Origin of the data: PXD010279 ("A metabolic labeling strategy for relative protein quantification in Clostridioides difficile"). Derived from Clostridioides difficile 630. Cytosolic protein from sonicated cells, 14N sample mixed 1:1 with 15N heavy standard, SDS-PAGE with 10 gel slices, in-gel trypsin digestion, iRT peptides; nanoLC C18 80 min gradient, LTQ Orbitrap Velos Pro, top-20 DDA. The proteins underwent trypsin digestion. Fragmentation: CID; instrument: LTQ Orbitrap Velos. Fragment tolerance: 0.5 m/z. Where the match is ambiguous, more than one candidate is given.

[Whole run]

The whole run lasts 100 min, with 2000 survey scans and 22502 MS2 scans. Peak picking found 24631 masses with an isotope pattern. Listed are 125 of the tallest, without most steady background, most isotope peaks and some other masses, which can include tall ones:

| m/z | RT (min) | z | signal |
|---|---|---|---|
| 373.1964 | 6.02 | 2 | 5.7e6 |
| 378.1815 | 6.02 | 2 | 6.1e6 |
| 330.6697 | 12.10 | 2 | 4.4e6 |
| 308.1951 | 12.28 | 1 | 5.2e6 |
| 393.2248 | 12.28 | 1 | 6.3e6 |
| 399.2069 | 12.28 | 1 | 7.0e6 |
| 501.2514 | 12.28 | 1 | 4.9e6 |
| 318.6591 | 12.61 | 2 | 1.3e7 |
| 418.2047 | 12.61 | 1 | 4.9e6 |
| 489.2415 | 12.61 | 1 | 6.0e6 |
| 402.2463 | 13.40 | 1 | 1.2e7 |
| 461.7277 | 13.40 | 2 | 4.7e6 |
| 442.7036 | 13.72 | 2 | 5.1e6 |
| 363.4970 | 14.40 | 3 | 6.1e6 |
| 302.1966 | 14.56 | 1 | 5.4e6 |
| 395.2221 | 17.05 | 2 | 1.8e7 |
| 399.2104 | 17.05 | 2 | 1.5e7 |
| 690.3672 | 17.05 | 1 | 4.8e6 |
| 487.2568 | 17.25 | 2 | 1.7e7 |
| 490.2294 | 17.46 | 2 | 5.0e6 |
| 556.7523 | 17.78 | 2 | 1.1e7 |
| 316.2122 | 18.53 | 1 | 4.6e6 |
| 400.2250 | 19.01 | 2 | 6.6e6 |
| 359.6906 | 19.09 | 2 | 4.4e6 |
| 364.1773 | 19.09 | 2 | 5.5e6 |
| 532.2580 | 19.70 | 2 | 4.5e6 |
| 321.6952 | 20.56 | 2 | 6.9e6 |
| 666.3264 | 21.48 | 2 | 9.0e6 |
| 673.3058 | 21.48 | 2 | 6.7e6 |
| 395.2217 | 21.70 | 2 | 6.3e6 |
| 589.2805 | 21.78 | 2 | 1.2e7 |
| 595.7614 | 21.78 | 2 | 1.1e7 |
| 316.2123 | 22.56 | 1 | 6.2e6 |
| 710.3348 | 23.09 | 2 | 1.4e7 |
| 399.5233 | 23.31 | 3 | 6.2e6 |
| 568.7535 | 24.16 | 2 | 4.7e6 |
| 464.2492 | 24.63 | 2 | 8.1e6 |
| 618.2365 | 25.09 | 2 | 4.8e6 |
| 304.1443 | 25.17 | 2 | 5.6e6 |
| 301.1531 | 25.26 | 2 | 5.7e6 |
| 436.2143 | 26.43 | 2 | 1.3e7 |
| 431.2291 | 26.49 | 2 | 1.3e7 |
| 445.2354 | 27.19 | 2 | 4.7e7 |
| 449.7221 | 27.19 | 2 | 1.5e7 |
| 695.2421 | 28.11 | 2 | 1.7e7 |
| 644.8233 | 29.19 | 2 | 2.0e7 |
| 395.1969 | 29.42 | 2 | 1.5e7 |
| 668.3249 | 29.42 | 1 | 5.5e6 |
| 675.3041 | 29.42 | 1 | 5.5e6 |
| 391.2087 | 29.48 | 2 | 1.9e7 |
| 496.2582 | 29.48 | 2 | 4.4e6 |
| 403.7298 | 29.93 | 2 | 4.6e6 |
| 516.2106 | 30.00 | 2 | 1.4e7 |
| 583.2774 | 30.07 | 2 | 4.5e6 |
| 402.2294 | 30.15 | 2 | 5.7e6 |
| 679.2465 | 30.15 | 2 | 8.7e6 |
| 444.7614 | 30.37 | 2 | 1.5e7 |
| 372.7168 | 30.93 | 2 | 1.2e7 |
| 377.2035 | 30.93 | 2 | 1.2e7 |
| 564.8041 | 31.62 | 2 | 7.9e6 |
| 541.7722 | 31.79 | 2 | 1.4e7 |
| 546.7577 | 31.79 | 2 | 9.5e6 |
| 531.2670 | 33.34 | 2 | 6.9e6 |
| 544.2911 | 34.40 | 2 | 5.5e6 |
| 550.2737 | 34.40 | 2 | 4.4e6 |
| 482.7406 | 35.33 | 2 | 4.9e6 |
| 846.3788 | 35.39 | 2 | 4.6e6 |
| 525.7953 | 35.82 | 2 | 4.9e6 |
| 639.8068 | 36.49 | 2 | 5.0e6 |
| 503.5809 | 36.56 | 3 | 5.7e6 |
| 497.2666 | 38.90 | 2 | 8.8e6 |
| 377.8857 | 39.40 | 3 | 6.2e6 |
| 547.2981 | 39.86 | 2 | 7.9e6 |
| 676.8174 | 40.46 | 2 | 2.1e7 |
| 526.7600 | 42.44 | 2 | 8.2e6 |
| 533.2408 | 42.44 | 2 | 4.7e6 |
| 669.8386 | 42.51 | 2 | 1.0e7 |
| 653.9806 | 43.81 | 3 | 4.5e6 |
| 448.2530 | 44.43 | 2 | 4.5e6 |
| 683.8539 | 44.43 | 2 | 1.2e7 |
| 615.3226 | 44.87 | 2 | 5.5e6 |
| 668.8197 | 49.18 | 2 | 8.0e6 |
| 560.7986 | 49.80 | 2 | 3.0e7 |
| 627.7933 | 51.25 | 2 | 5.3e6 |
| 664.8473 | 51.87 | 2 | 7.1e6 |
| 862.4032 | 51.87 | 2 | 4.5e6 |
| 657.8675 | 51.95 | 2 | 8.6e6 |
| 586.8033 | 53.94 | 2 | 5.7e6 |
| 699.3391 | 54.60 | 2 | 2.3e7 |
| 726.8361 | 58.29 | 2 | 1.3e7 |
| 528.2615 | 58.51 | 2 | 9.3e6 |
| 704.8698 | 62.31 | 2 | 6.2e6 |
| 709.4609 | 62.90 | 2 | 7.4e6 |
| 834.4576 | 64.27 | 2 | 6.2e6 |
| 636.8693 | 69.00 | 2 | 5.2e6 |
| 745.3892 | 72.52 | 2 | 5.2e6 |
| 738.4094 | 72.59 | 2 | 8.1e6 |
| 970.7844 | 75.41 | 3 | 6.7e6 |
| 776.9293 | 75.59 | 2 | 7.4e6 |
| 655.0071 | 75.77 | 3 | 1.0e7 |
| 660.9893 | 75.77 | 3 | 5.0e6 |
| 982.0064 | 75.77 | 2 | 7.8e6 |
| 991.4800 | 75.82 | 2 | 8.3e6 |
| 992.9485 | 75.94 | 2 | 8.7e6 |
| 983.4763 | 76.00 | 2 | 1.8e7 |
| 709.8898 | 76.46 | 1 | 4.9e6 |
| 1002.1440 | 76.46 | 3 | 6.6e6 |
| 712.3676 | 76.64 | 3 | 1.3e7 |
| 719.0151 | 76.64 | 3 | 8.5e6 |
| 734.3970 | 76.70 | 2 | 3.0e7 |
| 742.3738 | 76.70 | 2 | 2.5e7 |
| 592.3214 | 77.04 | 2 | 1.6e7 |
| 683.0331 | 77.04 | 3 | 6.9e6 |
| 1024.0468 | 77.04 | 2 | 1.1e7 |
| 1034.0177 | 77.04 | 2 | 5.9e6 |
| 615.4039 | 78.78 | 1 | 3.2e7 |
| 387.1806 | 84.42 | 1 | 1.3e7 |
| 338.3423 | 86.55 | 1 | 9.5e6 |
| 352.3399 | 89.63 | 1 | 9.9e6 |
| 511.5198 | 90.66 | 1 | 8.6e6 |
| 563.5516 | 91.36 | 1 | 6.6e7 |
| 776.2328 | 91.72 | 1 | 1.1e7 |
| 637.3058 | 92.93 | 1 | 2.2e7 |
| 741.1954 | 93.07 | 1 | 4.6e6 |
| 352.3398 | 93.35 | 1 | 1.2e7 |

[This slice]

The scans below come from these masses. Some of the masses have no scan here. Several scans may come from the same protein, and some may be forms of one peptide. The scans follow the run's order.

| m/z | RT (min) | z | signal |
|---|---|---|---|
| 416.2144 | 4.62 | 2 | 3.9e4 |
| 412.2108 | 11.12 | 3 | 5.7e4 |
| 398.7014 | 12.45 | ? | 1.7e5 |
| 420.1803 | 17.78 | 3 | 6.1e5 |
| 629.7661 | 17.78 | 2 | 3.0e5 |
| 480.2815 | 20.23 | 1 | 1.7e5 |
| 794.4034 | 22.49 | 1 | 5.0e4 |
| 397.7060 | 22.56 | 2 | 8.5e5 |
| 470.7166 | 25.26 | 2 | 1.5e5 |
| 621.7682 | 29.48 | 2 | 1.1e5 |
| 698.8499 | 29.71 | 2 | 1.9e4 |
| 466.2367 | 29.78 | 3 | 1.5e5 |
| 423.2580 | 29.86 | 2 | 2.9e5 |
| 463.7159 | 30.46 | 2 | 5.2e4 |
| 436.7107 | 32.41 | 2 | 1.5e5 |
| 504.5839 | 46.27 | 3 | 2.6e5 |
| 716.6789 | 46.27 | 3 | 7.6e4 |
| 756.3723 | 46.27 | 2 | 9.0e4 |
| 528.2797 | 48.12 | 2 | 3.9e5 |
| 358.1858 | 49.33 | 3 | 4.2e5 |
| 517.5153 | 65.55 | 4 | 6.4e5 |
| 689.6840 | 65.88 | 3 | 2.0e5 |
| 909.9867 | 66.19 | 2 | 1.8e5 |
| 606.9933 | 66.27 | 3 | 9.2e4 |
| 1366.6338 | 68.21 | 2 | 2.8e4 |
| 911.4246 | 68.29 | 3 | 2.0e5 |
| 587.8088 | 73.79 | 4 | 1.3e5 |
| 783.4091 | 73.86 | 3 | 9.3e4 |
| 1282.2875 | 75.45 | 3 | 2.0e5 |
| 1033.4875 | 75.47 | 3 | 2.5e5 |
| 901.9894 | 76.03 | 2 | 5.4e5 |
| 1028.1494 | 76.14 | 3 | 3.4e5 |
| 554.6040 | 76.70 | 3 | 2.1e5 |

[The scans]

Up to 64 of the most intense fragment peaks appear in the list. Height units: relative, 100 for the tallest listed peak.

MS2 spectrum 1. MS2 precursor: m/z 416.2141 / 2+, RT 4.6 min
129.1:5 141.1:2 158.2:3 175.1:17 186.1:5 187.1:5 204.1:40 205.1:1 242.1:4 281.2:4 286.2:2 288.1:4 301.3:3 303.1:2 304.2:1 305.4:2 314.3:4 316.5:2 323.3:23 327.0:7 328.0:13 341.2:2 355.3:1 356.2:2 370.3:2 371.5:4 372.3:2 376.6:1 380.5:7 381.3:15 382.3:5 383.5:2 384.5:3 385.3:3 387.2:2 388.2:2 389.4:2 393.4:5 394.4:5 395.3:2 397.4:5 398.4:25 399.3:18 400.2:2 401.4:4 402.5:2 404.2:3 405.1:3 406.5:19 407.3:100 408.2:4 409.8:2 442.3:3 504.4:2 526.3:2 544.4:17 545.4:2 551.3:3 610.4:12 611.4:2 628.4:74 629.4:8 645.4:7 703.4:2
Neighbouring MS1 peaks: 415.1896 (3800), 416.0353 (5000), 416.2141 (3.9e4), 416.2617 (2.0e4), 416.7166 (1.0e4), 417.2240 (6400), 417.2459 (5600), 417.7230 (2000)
Fragment annotation: 204.1 y2+ +GK, 544.4 y5+ +PKD, 645.4 y6+ +T, 323.3 y6++, 288.1 b3+ +ADT, 628.4 b6+ +PKD, 129.1 y1-H2O+, 186.1 y2-H2O+, 301.3 y3-H2O+, 610.4 b6-H2O+, 407.3 p-H2O++, 545.4 y5+ isotope, 629.4 b6+ isotope
Proposed peptide: ADTPKDGK (0.98)
Source protein: ABC-type transport system, oligopeptide-family extracellular solute-binding protein (oppA, Q18A51)

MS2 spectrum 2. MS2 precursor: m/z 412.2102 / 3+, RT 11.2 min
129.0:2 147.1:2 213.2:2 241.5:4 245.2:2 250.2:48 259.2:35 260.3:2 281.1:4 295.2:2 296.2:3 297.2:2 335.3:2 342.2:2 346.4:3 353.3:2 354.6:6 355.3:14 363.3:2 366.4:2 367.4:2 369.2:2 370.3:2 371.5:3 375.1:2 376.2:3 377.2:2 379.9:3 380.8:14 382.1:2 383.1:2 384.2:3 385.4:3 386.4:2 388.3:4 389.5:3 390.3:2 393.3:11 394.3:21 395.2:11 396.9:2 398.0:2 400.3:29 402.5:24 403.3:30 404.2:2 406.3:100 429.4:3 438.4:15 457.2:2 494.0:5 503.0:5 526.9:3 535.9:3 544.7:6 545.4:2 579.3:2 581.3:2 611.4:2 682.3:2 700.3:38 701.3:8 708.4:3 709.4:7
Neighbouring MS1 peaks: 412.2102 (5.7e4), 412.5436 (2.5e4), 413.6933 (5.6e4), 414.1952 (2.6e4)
Fragment annotation: 147.1 y1+ +K, 388.3 y3+ +KL, 259.2 y4++ +E, 380.8 y6++ +KD, 438.4 y7++ +D, 503.0 y8++ +E, 213.2 b2-H2O+, 457.2 b4-H2O+, 700.3 b6-H2O+, 406.3 p-H2O+++, 701.3 b6-H2O+ isotope
Proposed peptide: ETEDKDEKLK (0.99)
Source protein: ABC-type transport system, oligopeptide-family extracellular solute-binding protein (oppA, Q18A51)

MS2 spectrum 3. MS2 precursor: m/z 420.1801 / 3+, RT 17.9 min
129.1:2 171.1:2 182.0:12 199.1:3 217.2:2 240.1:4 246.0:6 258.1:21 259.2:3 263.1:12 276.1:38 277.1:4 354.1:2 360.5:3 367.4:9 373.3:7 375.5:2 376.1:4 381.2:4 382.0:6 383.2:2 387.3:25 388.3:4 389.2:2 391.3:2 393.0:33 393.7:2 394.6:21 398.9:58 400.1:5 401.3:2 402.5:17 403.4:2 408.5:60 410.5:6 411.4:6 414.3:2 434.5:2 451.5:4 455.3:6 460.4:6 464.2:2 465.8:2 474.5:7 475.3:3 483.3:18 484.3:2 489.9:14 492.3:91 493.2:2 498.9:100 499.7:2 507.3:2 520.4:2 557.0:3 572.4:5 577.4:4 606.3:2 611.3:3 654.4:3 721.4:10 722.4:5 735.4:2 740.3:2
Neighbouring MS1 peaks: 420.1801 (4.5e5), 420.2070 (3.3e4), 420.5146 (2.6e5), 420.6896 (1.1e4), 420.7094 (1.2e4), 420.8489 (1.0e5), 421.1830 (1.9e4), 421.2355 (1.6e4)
Fragment annotation: 276.1 y2+ +EK, 455.3 y7++, 498.9 y8++ +S, 572.4 y9++ +M(+15.99), 263.1 b2+ +DM(+15.99), 611.3 b5+ +SNF, 740.3 b6+ +E, 492.3 b8++ +KD, 129.1 y1-H2O+, 258.1 y2-H2O+, 489.9 y8-H2O++, 483.3 b8-H2O++
Proposed peptide: DM(+15.99)SNFEKDEK (0.99)
Source protein: ABC-type transport system, oligopeptide-family extracellular solute-binding protein (oppA, Q18A51)

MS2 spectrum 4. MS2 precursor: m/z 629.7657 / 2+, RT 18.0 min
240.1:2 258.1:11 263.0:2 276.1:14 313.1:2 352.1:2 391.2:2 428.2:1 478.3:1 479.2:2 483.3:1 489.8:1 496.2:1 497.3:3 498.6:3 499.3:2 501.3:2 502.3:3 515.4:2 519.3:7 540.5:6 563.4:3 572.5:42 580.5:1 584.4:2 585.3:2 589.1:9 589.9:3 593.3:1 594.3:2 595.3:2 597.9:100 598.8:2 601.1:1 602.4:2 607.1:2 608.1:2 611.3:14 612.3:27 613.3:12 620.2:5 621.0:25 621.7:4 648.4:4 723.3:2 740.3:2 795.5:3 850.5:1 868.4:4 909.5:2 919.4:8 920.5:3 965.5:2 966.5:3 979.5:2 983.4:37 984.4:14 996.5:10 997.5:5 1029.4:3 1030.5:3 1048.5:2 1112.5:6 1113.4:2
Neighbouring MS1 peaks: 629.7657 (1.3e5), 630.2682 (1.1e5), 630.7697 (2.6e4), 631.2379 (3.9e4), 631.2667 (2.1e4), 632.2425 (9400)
Same neutral mass as scan 3, in a different charge state and at about the same time. Recurring here: scan 3's b5+, b6+, y2+ and y9++.
Fragment annotation: 276.1 y2+ +EK, 391.2 y3+ +D, 519.3 y4+ +K, 648.4 y5+ +E, 795.5 y6+ +F, 909.5 y7+ +N, 996.5 y8+ +S, 572.5 y9++ +M(+15.99), 611.3 b5+, 740.3 b6+ +E, 868.4 b7+ +K, 983.4 b8+ +D, 1112.5 b9+ +E, 501.3 y4-H2O+, 502.3 y4-NH3+, 594.3 b5-NH3+, 966.5 b8-NH3+, 621.0 p-H2O++, 984.4 b8+ isotope, 997.5 y8+ isotope, 1113.4 b9+ isotope
Proposed peptide: DM(+15.99)SNFEKDEK (0.99)
Source protein: ABC-type transport system, oligopeptide-family extracellular solute-binding protein (oppA, Q18A51)

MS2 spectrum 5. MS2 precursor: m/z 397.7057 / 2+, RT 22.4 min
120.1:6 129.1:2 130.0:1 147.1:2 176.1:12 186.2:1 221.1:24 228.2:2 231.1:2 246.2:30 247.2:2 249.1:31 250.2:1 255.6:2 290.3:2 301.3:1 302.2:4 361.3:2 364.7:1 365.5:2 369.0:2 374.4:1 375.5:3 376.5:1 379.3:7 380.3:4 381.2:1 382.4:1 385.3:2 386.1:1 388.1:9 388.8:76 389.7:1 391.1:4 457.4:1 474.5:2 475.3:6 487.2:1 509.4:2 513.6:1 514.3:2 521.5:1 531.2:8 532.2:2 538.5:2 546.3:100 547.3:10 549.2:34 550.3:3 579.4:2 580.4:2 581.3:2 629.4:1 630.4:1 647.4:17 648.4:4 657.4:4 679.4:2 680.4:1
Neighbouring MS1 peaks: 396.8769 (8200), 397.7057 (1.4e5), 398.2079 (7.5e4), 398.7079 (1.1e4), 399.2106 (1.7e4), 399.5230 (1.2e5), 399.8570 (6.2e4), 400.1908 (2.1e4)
Fragment annotation: 147.1 y1+ +K, 246.2 y2+ +V, 475.3 y4+ +ND, 546.3 y5+ +A, 647.4 y6+ +T, 249.1 b2+ +FT, 549.2 b5+ +AND, 648.4 b6+ +V, 129.1 y1-H2O+, 228.2 y2-H2O+, 302.2 b3-H2O+, 531.2 b5-H2O+, 221.1 a2+, 388.8 p-H2O++, 547.3 y5+ isotope, 550.3 b5+ isotope
Proposed peptide: FTANDVK (0.99)
Source protein: ABC-type transport system, oligopeptide-family extracellular solute-binding protein (oppA, Q18A51)

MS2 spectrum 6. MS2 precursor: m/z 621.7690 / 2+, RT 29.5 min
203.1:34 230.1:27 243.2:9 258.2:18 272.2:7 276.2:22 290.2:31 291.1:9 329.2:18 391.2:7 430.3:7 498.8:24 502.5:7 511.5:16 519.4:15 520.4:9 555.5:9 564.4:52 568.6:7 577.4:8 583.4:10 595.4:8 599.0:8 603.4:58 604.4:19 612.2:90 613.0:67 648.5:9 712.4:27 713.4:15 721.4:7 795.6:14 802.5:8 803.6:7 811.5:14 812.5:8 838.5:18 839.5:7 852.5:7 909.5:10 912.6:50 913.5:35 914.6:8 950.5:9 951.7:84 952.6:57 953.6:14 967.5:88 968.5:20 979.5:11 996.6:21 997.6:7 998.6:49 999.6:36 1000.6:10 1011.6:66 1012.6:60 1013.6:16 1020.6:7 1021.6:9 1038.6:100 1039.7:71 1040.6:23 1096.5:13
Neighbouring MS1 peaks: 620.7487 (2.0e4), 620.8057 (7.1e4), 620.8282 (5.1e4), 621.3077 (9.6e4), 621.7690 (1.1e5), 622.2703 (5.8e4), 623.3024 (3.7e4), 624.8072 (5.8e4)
Against scan 4, this peptide measures about 15.99 Da lighter. The peaks in common include that scan's y2+, y3+, y4+, y5+, y6+, y7+ and y8+. Moved by the same mass, divided by the ion's charge: that scan's b5+ to 595.4, b7+ to 852.5, b8+ to 967.5, b9+ to 1096.5, y9++ to 564.4.
Fragment annotation: 276.2 y2+ +EK, 391.2 y3+ +D, 519.4 y4+ +K, 648.5 y5+ +E, 795.6 y6+ +F, 909.5 y7+ +N, 996.6 y8+ +S, 498.8 y8++, 564.4 y9++ +M, 595.4 b5+, 852.5 b7+ +EK, 967.5 b8+ +D, 1096.5 b9+ +E, 258.2 y2-H2O+, 502.5 y4-NH3+, 979.5 y8-NH3+, 430.3 b4-H2O+, 577.4 b5-H2O+, 950.5 b8-NH3+, 968.5 b8+ isotope, 997.6 y8+ isotope
Proposed peptide: DMSNFEKDEK (0.99)
Source protein: ABC-type transport system, oligopeptide-family extracellular solute-binding protein (oppA, Q18A51)

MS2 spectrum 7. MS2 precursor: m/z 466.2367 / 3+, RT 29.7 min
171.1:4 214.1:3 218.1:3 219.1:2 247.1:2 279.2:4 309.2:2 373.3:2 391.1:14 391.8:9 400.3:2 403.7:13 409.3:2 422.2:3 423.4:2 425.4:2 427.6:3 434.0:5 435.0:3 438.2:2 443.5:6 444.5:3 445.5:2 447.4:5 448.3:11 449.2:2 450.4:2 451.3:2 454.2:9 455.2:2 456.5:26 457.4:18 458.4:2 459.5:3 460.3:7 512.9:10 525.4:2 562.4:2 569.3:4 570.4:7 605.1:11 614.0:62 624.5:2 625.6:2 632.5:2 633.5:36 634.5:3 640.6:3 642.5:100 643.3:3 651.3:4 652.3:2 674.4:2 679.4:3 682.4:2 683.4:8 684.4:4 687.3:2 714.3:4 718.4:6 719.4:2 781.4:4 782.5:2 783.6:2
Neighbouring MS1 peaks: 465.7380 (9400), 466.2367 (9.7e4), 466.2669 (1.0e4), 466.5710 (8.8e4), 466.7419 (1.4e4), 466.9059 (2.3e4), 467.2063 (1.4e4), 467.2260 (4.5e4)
Fragment annotation: 512.9 y9++, 570.4 y10++ +D, 614.0 y11++ +S, 642.5 y12++ +G, 171.1 b2+ +LG, 403.7 y11-H2O+++, 633.5 y12-H2O++, 605.1 y11-H2O++ or y11-NH3++
Proposed peptide: LGSDGIYEKEGTK (0.90)
Source protein: ABC-type transport system, oligopeptide-family extracellular solute-binding protein (oppA, Q18A51)

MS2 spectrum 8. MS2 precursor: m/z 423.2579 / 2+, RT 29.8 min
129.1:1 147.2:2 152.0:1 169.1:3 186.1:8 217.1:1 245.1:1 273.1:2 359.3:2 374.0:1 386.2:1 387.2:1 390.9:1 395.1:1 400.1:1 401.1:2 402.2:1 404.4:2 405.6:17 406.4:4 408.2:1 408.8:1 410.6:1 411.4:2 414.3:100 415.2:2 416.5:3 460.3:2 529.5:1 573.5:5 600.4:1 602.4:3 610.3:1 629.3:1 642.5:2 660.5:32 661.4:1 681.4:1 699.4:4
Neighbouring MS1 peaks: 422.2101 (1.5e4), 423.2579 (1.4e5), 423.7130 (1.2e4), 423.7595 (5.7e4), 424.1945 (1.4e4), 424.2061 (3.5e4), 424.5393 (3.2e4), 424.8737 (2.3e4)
Fragment annotation: 147.2 y1+ +K, 359.3 y3+ +LV, 460.3 y4+ +T, 573.5 y5+ +I, 660.5 y6+ +S, 186.1 b2+ +GQ, 699.4 b7+, 169.1 b2-NH3+, 414.3 p-H2O++, 661.4 y6+ isotope
Proposed peptide: GQSITLVK (0.99)
Source protein: ABC-type transport system, oligopeptide-family extracellular solute-binding protein (oppA, Q18A51)

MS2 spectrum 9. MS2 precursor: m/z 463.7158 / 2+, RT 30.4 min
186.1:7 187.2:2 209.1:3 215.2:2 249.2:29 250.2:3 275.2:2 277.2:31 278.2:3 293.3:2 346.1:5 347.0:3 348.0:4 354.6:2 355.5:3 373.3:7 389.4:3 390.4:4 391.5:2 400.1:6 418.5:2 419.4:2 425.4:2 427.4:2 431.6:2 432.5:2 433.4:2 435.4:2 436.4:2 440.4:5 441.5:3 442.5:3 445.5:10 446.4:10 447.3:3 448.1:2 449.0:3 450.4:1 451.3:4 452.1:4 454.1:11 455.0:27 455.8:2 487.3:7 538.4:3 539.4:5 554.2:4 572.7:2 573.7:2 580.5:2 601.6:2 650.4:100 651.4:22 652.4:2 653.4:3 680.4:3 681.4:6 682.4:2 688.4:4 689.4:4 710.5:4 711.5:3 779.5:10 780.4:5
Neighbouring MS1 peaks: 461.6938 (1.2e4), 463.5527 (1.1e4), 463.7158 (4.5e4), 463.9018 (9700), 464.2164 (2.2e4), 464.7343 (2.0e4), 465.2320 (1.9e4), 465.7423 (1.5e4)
Fragment annotation: 373.3 y3+ +PEK, 487.3 y4+ +N, 650.4 y5+ +Y, 779.5 y6+ +E, 277.2 b2+ +FE, 440.4 b3+ +Y, 554.2 b4+ +N, 651.4 b5+ +P, 780.4 b6+ +E, 249.2 a2+, 455.0 p-H2O++, 652.4 b5+ isotope
Proposed peptide: FEYNPEK (0.99)
Source protein: ABC-type transport system, oligopeptide-family extracellular solute-binding protein (oppA, Q18A51)

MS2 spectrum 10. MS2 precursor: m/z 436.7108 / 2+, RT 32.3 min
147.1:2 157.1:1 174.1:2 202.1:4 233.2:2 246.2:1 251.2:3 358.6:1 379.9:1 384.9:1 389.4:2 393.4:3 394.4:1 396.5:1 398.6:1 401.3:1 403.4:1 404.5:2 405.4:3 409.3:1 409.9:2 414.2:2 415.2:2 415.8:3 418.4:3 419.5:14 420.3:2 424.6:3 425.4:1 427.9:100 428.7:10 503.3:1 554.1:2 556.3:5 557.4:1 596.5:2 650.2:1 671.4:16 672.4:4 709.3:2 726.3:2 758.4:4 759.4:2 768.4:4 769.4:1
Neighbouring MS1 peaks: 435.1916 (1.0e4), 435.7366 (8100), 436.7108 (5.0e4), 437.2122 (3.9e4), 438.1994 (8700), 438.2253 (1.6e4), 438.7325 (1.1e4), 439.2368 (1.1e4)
Fragment annotation: 393.4 y3+ +FVK, 556.3 y4+ +Y, 671.4 y5+ +D, 758.4 y6+ +S, 202.1 b2+ +NS, 709.3 b6-NH3+, 174.1 a2+, 427.9 p-H2O++, 557.4 y4+ isotope, 672.4 y5+ isotope, 759.4 y6+ isotope
Proposed peptide: NSDYFVK (0.99)
Source protein: ABC-type transport system, oligopeptide-family extracellular solute-binding protein (oppA, Q18A51)

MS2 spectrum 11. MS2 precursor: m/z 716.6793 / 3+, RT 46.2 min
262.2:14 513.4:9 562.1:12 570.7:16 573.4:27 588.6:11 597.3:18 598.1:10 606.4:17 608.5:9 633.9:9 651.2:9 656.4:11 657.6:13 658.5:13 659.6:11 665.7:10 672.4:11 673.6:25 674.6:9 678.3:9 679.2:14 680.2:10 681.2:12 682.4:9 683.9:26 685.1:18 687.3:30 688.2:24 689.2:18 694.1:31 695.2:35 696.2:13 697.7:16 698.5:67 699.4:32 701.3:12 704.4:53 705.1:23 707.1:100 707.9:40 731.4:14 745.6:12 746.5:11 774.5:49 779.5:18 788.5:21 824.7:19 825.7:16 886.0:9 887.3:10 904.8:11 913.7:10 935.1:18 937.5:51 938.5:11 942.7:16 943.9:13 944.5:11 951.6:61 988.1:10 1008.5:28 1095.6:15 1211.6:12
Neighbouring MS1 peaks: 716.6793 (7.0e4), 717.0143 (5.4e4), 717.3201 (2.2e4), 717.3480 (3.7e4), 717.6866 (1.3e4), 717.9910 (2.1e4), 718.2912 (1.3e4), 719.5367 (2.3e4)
Fragment annotation: 262.2 y2+ +DK, 573.4 y5+ +PTI, 774.5 y7+ +SN, 937.5 y8+ +Y, 1008.5 y9+ +A, 1095.6 y10+ +S, 951.6 y18++, 570.7 b11++, 1211.6 b12+ +A, 606.4 b12++, 731.4 b14++ +YS, 788.5 b15++ +N, 597.3 b12-H2O++, 779.5 b15-H2O++, 935.1 b18-H2O++, 938.5 y8+ isotope
Proposed peptide: VFGTDKGANYSAYSNPTIDK (0.99)
Source protein: ABC-type transport system, oligopeptide-family extracellular solute-binding protein (oppA, Q18A51)

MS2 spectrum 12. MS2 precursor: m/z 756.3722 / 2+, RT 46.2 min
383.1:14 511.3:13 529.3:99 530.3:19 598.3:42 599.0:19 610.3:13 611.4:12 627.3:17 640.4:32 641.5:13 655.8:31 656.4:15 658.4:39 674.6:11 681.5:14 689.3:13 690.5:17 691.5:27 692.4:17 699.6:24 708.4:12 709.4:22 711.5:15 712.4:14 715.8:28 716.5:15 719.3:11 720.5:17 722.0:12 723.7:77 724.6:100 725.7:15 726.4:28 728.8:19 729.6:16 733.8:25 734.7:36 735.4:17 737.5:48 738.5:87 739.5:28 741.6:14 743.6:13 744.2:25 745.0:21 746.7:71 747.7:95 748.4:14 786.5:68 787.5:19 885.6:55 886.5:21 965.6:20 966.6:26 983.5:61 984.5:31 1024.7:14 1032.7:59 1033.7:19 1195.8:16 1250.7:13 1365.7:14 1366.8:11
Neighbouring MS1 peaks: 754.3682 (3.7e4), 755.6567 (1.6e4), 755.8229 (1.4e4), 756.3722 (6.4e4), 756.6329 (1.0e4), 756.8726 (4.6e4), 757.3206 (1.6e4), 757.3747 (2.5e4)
Fragment annotation: 529.3 y5+, 658.4 y6+ +E, 786.5 y7+ +K, 885.6 y8+ +V, 1032.7 y9+ +F, 1195.8 y10+ +Y, 598.3 y10++, 655.8 y11++ +D, 699.6 y12++ +S, 627.3 b5+, 726.4 b6+ +V, 983.5 b8+ +KE, 1250.7 b11+ +PGL, 1365.7 b12+ +D, 511.3 y5-H2O+, 610.3 b5-NH3+, 708.4 b6-H2O+, 709.4 b6-NH3+, 965.6 b8-H2O+, 747.7 p-H2O++, 530.3 y5+ isotope, 787.5 y7+ isotope, 886.5 y8+ isotope, 984.5 b8+ isotope, 1033.7 y9+ isotope, 1366.8 b12+ isotope
Proposed peptide: NSDYFVKEPGLDK (0.99)
Source protein: ABC-type transport system, oligopeptide-family extracellular solute-binding protein (oppA, Q18A51)

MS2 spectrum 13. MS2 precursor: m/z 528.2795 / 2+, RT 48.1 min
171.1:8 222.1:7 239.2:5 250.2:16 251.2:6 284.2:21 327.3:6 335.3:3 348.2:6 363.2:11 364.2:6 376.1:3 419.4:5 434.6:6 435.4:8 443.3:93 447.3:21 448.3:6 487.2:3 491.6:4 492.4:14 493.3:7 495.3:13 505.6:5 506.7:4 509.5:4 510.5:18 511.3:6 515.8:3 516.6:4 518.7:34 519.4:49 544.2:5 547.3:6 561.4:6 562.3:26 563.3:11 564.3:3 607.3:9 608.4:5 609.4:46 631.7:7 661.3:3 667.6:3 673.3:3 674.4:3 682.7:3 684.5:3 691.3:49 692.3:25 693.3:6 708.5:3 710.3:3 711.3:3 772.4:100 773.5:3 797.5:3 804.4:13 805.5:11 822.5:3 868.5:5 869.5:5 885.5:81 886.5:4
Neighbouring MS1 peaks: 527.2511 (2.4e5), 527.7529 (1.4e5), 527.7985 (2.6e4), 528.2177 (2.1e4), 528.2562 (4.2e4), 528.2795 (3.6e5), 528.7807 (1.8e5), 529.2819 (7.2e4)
Fragment annotation: 348.2 y3+ +NSK, 495.3 y4+ +F, 609.4 y5+ +N, 772.4 y6+ +Y, 885.5 y7+ +L, 443.3 y7++, 171.1 b2+ +GI, 284.2 b3+ +L, 447.3 b4+ +Y, 561.4 b5+ +N, 708.5 b6+ +F, 822.5 b7+ +N, 868.5 y7-NH3+, 544.2 b5-NH3+, 691.3 b6-NH3+, 804.4 b7-H2O+, 519.4 p-H2O++, 448.3 b4+ isotope, 692.3 b6-NH3+ isotope, 773.5 y6+ isotope, 886.5 y7+ isotope
Proposed peptide: GILYNFNSK (0.99)
Source protein: ABC-type transport system, oligopeptide-family extracellular solute-binding protein (oppA, Q18A51)

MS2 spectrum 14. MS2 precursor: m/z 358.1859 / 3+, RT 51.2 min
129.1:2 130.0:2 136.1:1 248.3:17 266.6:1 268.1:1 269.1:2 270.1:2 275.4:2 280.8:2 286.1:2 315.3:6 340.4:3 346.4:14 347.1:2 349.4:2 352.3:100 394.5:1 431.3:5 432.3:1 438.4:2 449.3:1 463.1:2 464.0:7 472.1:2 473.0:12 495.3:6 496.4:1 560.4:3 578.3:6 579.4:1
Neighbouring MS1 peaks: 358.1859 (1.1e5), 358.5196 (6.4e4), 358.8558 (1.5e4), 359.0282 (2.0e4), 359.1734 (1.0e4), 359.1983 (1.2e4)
Fragment annotation: 438.4 y3+ +YKK, 495.3 y4+ +G, 248.3 y4++, 315.3 y7+++ +RYE, 286.1 b2+ +ER, 578.3 b4+ +YE, 431.3 b3-H2O+, 560.4 b4-H2O+, 280.8 b4-H2O++, 352.3 p-H2O+++, 432.3 b3-H2O+ isotope, 496.4 y4+ isotope, 579.4 b4+ isotope
Proposed peptide: ERYEGYKK (0.99)
Source protein: Pyruvate:ferredoxin oxidoreductase (pfo, Q183B6)

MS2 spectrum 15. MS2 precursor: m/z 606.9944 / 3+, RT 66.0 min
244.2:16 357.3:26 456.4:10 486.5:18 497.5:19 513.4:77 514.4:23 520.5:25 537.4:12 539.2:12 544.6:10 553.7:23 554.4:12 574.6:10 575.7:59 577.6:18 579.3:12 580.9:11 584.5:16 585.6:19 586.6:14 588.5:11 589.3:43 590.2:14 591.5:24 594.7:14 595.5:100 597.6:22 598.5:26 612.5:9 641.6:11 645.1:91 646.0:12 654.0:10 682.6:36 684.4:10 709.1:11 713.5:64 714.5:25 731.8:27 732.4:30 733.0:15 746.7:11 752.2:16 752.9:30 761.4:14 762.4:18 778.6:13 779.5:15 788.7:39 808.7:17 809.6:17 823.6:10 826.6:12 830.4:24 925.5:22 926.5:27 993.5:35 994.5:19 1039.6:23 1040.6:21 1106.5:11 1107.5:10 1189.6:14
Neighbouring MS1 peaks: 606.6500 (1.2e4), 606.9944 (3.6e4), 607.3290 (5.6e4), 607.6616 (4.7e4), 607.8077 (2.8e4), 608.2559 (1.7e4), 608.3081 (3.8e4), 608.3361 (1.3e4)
Fragment annotation: 244.2 y2+ +PK, 357.3 y3+ +L, 456.4 y4+ +V, 513.4 y5+ +G, 612.5 y6+ +V, 713.5 y7+ +T, 826.6 y8+ +L, 830.4 b8+, 993.5 b9+ +Y, 497.5 b9++, 1106.5 b10+ +L, 654.0 b12++ +TV, 682.6 b13++ +G, 788.7 b15++ +VL, 809.6 y8-NH3+, 1189.6 b11-H2O+, 595.5 b11-H2O++, 645.1 b12-H2O++, 779.5 b15-H2O++, 514.4 y5+ isotope, 714.5 y7+ isotope, 994.5 b9+ isotope
Proposed peptide: APNTAM(+15.99)LDYLTVGVLPK (0.99)
Source protein: ABC-type transport system, oligopeptide-family extracellular solute-binding protein (oppA, Q18A51)

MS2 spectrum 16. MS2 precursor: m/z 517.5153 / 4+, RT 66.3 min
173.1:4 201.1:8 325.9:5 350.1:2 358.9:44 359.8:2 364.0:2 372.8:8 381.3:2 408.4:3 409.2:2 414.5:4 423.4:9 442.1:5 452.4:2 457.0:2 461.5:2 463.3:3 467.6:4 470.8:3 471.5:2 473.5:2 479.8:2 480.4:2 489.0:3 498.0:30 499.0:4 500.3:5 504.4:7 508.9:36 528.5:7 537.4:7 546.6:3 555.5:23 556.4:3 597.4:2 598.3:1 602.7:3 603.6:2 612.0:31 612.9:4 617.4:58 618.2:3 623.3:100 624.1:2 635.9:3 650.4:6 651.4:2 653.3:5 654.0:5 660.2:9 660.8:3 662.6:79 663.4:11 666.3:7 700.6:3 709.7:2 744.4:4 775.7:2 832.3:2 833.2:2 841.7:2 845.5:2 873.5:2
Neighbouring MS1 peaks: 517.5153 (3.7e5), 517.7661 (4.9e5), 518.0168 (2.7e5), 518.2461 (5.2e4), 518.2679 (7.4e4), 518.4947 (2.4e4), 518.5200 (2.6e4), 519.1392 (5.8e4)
Fragment annotation: 650.4 y6+, 498.0 y9++ +SKE, 555.5 y10++ +D, 612.0 y11++ +L, 662.6 y12++ +T, 623.3 y17+++, 201.1 b2+ +AE, 500.3 b5+ +GKN, 744.4 b7+ +PF, 423.4 b8++ +T, 537.4 b10++ +LD, 660.2 y18-H2O+++, 173.1 a2+, 651.4 y6+ isotope
Proposed peptide: AEGKNPFTLDSKEPTASFK (0.99)
Source protein: Pyruvate:ferredoxin oxidoreductase (pfo, Q183B6)

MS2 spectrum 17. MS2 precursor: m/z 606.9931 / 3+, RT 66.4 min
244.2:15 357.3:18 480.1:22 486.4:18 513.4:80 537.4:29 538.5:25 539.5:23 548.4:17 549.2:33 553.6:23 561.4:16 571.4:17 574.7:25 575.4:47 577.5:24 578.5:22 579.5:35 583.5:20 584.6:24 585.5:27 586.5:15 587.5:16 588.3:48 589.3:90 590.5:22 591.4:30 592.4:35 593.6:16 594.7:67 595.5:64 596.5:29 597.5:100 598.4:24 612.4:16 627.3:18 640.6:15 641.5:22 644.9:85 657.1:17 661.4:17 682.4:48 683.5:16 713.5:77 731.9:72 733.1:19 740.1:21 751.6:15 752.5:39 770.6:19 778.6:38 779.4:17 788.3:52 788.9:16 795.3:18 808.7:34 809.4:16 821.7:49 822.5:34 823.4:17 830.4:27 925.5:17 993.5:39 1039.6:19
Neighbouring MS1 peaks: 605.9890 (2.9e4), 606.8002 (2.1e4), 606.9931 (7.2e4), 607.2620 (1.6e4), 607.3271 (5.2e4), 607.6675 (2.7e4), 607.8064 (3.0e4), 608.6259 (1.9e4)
Same precursor as scan 15 and at about the same time. Recurring here: that scan's b9+, b13++, b15++, y2+, y3+, y5+, y6+ and y7+.
Fragment annotation: 244.2 y2+ +PK, 357.3 y3+ +L, 513.4 y5+ +GV, 612.4 y6+ +V, 713.5 y7+ +T, 830.4 b8+, 993.5 b9+ +Y, 682.4 b13++, 731.9 b14++ +V, 788.3 b15++ +L, 644.9 b12-H2O++, 595.5 b11-H2O++ or y6-NH3+
Proposed peptide: APNTAM(+15.99)LDYLTVGVLPK (0.99)
Source protein: ABC-type transport system, oligopeptide-family extracellular solute-binding protein (oppA, Q18A51)

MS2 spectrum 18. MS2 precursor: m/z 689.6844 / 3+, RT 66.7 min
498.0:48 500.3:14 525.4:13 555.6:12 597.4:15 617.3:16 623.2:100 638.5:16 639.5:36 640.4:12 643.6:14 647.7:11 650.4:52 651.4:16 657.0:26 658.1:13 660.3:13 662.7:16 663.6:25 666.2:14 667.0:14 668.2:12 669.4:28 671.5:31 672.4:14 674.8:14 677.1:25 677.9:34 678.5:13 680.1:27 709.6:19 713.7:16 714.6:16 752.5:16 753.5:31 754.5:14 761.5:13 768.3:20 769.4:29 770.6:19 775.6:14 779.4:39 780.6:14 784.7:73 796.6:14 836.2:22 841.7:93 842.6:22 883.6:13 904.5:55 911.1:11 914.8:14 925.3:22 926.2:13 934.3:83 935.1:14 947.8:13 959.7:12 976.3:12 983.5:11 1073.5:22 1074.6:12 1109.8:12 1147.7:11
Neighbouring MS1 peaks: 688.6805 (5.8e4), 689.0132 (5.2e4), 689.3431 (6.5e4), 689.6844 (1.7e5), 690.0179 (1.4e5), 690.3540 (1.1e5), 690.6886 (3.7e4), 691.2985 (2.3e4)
Same neutral mass as scan 16, at another charge and at about the same time. The peaks in common include scan 16's b5+, y6+, y9++, y12++ and y17+++.
Fragment annotation: 650.4 y6+, 779.4 y7+ +E, 498.0 y9++ +SK, 662.7 y12++ +TLD, 784.7 y14++ +PF, 841.7 y15++ +N, 934.3 y17++ +GK, 623.2 y17+++, 500.3 b5+, 597.4 b6+ +P, 1073.5 b10+, 709.6 b13++ +SKE, 651.4 y6+ isotope, 780.6 y7+ isotope, 1074.6 b10+ isotope
Proposed peptide: AEGKNPFTLDSKEPTASFK (0.99)
Source protein: Pyruvate:ferredoxin oxidoreductase (pfo, Q183B6)

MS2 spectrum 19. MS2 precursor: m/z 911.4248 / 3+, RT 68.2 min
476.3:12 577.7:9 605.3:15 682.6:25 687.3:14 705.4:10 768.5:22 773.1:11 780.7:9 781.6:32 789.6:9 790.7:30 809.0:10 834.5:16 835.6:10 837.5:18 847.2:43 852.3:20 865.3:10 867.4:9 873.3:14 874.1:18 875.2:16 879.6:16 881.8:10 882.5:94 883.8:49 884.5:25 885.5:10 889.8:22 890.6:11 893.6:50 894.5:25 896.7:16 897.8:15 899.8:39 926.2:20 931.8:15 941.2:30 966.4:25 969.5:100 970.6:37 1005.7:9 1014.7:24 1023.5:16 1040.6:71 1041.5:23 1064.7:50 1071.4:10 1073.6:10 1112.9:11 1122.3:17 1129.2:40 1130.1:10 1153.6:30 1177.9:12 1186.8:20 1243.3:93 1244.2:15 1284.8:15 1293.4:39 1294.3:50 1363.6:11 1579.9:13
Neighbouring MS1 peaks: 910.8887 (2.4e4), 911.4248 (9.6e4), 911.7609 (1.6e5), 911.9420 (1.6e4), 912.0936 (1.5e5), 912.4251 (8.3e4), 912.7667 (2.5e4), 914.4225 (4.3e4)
Fragment annotation: 476.3 y4+, 605.3 y5+ +E, 768.5 y6+ +Y, 969.5 y8+ +SN, 1040.6 y9+ +A, 1153.6 y10+ +I, 941.2 y17++, 1014.7 y18++ +M(+15.99), 1071.4 y19++ +I, 1293.4 y23++, 705.4 b6+, 966.4 b8+ +M(+15.99)N, 1363.6 b12+, 682.6 b12++, 1579.9 b14+ +SE, 790.7 b14++, 847.2 b15++ +I, 926.2 b17++ +AS, 1064.7 b19++ +NY, 1129.2 b20++ +E, 1186.8 b21++ +D, 1243.3 b22++ +I, 1023.5 y9-NH3+, 687.3 b6-H2O+, 834.5 b7-H2O+, 781.6 b14-H2O++, 882.5 y7+ or b16++, 1284.8 b23-H2O++ or y23-NH3++, 970.6 y8+ isotope, 1041.5 y9+ isotope
Proposed peptide: FTIETIM(+15.99)NPDNASEIASNYEDITK (0.99)
Source protein: ABC-type transport system, oligopeptide-family extracellular solute-binding protein (oppA, Q18A51)

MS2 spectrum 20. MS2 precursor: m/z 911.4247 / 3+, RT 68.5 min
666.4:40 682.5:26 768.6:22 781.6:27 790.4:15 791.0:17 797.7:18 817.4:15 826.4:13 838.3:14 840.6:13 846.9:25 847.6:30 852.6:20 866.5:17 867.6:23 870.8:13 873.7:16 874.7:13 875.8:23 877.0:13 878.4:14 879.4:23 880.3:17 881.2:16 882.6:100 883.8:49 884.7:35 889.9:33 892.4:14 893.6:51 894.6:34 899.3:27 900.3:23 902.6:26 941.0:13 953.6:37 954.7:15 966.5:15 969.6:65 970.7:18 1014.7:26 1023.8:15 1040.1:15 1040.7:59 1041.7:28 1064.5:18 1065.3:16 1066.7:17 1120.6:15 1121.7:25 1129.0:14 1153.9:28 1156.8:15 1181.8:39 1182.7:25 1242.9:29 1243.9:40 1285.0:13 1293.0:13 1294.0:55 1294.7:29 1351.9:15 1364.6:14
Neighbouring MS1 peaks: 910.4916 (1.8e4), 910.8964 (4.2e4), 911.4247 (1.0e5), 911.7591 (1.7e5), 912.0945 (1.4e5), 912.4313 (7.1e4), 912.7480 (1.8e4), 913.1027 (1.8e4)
Same precursor as scan 19 and at about the same time. Recurring here: that scan's b12++, b14++, b19++, y6+, y8+, y9+, y10+ and y18++.
Fragment annotation: 768.6 y6+, 882.6 y7+ +N, 969.6 y8+ +S, 1040.7 y9+ +A, 1153.9 y10+ +I, 883.8 y16++, 1014.7 y18++ +M(+15.99)N, 1121.7 y20++ +TI, 1242.9 y22++ +IE, 852.6 b7+, 966.5 b8+ +N, 682.5 b12++, 790.4 b14++ +SE, 1064.5 b19++, 1294.0 b23++, 970.7 y8+ isotope, 1041.7 y9+ isotope
Proposed peptide: FTIETIM(+15.99)NPDNASEIASNYEDITK (0.90)
Source protein: ABC-type transport system, oligopeptide-family extracellular solute-binding protein (oppA, Q18A51)

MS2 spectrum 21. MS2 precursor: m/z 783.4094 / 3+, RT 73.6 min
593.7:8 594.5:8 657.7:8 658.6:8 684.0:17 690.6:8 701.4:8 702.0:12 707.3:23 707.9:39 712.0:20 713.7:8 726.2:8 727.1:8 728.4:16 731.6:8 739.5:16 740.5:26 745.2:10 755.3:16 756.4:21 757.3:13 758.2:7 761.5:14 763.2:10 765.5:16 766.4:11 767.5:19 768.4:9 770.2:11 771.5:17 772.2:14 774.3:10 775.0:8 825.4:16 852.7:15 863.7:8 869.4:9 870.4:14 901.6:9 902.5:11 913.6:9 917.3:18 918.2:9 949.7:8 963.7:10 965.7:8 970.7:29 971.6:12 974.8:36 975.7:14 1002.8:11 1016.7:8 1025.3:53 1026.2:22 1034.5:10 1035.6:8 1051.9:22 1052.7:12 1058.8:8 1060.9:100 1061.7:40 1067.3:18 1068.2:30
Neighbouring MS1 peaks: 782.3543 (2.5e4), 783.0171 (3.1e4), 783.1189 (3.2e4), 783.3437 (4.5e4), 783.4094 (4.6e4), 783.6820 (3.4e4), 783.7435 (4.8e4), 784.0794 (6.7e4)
Fragment annotation: 761.5 y6+, 852.7 y15++, 917.3 y16++ +E, 974.8 y17++ +D, 1025.3 y18++ +T, 1060.9 y19++ +A, 1034.5 b9+, 965.7 y17-H2O++, 1035.6 b9+ isotope
Proposed peptide: DIATDEFNQKPIGTGPFKLEK (0.90)
Source protein: ABC-type transport system, oligopeptide-family extracellular solute-binding protein (oppA, Q18A51)

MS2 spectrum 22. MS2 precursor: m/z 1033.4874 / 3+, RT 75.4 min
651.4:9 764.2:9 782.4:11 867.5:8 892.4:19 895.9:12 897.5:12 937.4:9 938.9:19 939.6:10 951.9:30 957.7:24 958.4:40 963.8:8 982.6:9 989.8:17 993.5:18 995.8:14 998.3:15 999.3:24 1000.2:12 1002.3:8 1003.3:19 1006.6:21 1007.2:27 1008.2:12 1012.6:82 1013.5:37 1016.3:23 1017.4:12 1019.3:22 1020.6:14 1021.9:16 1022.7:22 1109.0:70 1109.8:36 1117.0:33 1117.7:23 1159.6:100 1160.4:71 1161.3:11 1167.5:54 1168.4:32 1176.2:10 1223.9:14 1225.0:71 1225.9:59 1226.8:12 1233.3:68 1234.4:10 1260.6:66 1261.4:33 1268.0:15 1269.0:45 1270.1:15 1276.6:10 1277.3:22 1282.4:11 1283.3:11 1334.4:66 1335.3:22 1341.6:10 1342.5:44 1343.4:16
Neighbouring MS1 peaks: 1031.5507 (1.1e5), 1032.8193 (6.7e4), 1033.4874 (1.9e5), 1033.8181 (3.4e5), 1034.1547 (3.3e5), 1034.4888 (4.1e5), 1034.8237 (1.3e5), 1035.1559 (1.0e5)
Fragment annotation: 1020.6 y9+, 1109.0 y20++, 1159.6 y21++ +T, 1225.0 y22++ +M, 1260.6 y23++ +A, 651.4 b6+, 782.4 b7+ +M, 938.9 b17++, 892.4 y7+ or y16++
Proposed peptide: DLGM(+15.99)M(+15.99)AMTYGNVYVAQVAMGADKNQFIK (0.25) or DLGMM(+15.99)AM(+15.99)TYGNVYVAQVAMGADKNQFIK (0.25) or DLGMM(+15.99)AMTYGNVYVAQVAM(+15.99)GADKNQFIK (0.15) or DLGM(+15.99)MAM(+15.99)TYGNVYVAQVAMGADKNQFIK (0.10)
Source protein: Pyruvate:ferredoxin oxidoreductase (pfo, Q183B6), if the peptide is right

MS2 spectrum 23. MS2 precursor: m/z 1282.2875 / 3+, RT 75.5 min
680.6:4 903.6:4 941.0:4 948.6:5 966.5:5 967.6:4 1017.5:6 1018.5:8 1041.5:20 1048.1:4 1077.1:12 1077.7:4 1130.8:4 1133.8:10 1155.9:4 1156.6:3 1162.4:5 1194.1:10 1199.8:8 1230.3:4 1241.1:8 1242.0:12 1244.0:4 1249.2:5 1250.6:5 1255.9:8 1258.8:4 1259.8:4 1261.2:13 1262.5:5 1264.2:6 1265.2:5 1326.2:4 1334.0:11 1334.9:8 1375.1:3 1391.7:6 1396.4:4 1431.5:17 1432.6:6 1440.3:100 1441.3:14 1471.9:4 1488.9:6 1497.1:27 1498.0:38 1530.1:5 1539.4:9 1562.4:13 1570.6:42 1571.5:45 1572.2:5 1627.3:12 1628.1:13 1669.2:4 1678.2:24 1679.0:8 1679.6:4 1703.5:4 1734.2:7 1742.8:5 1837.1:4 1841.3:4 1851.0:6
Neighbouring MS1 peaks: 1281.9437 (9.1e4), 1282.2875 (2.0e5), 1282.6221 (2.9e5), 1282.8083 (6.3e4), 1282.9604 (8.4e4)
Fragment annotation: 903.6 y8+, 1018.5 y9+ +D, 941.0 y16++, 1041.5 y18++ +SN, 1077.1 y19++ +A, 1133.8 y20++ +I, 1242.0 y22++ +SE, 1334.0 y24++ +NA, 1391.7 y25++ +D, 1440.3 y26++ +P, 1497.1 y27++ +N, 1627.3 y29++ +IM(+15.99), 1678.2 y30++ +T, 966.5 b8+, 1851.0 b17+, 1471.9 b26++, 1431.5 y26-H2O++ or y26-NH3++, 1570.6 y28++ or b28++
Proposed peptide: FTIETIM(+15.99)NPDNASEIASNYEDITKIDVVN(+0.98)DNTIK (0.35) or FTIETIM(+15.99)NPDNASEIASNYEDITKIDVVNDN(+0.98)TIK (0.25) or FTIETIM(+15.99)NPDNASEIASN(+0.98)YEDITKIDVVNDNTIK (0.15)
Source protein: ABC-type transport system, oligopeptide-family extracellular solute-binding protein (oppA, Q18A51), if the peptide is right

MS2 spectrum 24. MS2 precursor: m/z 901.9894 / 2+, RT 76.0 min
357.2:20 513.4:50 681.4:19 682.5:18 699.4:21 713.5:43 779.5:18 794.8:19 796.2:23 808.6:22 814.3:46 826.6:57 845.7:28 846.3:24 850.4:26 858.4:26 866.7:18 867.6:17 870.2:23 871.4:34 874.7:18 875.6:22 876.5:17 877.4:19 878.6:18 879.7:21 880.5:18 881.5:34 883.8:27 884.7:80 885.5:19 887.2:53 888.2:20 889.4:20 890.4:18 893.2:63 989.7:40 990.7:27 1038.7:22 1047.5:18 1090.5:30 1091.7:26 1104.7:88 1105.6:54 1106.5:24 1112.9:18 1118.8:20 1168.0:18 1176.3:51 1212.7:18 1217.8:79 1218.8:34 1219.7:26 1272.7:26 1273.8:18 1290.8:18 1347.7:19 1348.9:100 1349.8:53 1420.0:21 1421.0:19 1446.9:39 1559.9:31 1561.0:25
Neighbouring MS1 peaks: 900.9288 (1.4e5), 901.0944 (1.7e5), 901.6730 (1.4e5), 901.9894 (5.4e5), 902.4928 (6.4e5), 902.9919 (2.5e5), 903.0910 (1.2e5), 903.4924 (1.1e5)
Relative to scan 17, this peptide measures about 15.99 Da lighter. Recurring here: that scan's y3+, y5+ and y7+. Shifted by that mass: that scan's b8+ to 814.3.
Fragment annotation: 357.2 y3+ +LPK, 513.4 y5+ +GV, 713.5 y7+ +TV, 826.6 y8+ +L, 989.7 y9+ +Y, 1104.7 y10+ +D, 1217.8 y11+ +L, 1348.9 y12+ +M, 1420.0 y13+ +A, 866.7 y16++ +PNT, 699.4 b7+, 814.3 b8+ +D, 1090.5 b10+ +YL, 1290.8 b12+ +TV, 1347.7 b13+ +G, 1446.9 b14+ +V, 1559.9 b15+ +L, 808.6 y8-H2O+, 681.4 b7-H2O+, 1272.7 b12-H2O+, 893.2 p-H2O++, 990.7 y9+ isotope, 1105.6 y10+ isotope, 1218.8 y11+ isotope, 1273.8 b12-H2O+ isotope, 1349.8 y12+ isotope, 1421.0 y13+ isotope, 1561.0 b15+ isotope
Proposed peptide: APNTAMLDYLTVGVLPK (0.99)
Source protein: ABC-type transport system, oligopeptide-family extracellular solute-binding protein (oppA, Q18A51)

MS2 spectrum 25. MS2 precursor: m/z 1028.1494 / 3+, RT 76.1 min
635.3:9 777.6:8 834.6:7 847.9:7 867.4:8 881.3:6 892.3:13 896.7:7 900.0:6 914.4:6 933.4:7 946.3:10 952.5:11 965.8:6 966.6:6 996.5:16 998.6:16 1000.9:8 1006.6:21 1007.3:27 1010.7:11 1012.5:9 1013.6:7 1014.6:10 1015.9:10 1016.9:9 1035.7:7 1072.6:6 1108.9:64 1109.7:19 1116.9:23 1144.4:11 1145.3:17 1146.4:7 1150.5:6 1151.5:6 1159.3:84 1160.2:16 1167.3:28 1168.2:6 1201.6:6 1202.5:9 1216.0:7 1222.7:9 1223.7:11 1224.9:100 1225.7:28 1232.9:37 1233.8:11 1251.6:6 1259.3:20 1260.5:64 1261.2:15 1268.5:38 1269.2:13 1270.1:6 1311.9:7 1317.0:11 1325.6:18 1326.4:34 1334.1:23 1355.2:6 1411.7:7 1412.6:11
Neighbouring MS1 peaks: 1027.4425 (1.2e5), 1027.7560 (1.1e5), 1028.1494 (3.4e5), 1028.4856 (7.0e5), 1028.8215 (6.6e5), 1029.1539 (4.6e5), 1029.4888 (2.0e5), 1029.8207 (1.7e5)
Fragment annotation: 777.6 y6+, 1151.5 y10+, 1222.7 y11+ +A, 998.6 y18++, 1108.9 y20++ +YG, 1159.3 y21++ +T, 1224.9 y22++ +M, 1260.5 y23++ +A, 1325.6 y24++ +M, 952.5 y26+++ +GM(+15.99), 635.3 b6+, 867.4 b8+ +MT, 1201.6 b11+ +YGN, 966.6 b18++, 1412.6 b26++, 892.3 y16++ or y7+
Proposed peptide: DLGM(+15.99)MAMTYGNVYVAQVAMGADKNQFIK (0.65) or DLGMM(+15.99)AMTYGNVYVAQVAMGADKNQFIK (0.20)
Source protein: Pyruvate:ferredoxin oxidoreductase (pfo, Q183B6)

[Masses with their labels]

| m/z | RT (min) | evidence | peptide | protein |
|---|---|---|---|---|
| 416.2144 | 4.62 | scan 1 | ADTPKDGK | oppA |
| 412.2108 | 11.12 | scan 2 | ETEDKDEKLK | oppA |
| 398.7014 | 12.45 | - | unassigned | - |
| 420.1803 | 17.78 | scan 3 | DM(+15.99)SNFEKDEK | oppA |
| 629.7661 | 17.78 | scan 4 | DM(+15.99)SNFEKDEK | oppA |
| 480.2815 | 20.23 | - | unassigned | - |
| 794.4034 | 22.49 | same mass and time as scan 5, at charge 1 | FTANDVK | oppA |
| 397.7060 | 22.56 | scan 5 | FTANDVK | oppA |
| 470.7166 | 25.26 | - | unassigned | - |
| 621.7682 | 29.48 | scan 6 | DMSNFEKDEK | oppA |
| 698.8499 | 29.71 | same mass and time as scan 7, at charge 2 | LGSDGIYEKEGTK | oppA |
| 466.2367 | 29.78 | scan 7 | LGSDGIYEKEGTK | oppA |
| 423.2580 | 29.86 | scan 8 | GQSITLVK | oppA |
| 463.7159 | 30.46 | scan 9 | FEYNPEK | oppA |
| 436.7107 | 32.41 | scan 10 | NSDYFVK | oppA |
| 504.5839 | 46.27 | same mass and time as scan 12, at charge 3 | NSDYFVKEPGLDK | oppA |
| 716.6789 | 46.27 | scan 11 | VFGTDKGANYSAYSNPTIDK | oppA |
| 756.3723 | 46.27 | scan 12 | NSDYFVKEPGLDK | oppA |
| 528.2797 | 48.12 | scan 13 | GILYNFNSK | oppA |
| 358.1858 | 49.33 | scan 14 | ERYEGYKK | pfo |
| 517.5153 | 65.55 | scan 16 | AEGKNPFTLDSKEPTASFK | pfo |
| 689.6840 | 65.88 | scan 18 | AEGKNPFTLDSKEPTASFK | pfo |
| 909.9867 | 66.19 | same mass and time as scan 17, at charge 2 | APNTAM(+15.99)LDYLTVGVLPK | oppA |
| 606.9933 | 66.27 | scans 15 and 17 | APNTAM(+15.99)LDYLTVGVLPK | oppA |
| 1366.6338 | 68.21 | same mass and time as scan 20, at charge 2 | FTIETIM(+15.99)NPDNASEIASNYEDITK | oppA |
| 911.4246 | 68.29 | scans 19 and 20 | FTIETIM(+15.99)NPDNASEIASNYEDITK | oppA |
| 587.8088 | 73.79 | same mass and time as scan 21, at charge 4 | DIATDEFNQKPIGTGPFKLEK | oppA |
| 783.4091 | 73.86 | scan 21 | DIATDEFNQKPIGTGPFKLEK | oppA |
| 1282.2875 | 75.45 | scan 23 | FTIETIM(+15.99)NPDNASEIASNYEDITKIDVVN(+0.98)DNTIK (only a guess) | oppA, if the peptide is right |
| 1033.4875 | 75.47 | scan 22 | DLGM(+15.99)M(+15.99)AMTYGNVYVAQVAMGADKNQFIK (only a guess) | pfo, if the peptide is right |
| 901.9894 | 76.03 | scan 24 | APNTAMLDYLTVGVLPK | oppA |
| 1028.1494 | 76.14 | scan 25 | DLGM(+15.99)MAMTYGNVYVAQVAMGADKNQFIK (site uncertain) | pfo |
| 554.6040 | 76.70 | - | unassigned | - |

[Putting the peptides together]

- Scans 1, 2, 3, 4, 5, 6, 7, 8, 9, 10, 11, 12, 13, 15, 17, 19, 20, 21 and 24: 14 peptides of ABC-type transport system, oligopeptide-family extracellular solute-binding protein (oppA, Q18A51). These scans cover residues 31-38, 110-140, 155-171, 178-198, 202-222, 252-261, 275-283, 335-341, 353-365, 430-449 and 456-465 of its 522 residues. Scan 23 may belong here too.
- Scans 14, 16, 18 and 25: 3 peptides of Pyruvate:ferredoxin oxidoreductase (pfo, Q183B6). These scans cover residues 1035-1062, 1118-1136 and 1169-1176 of its 1179 residues. Scan 22 may belong here too.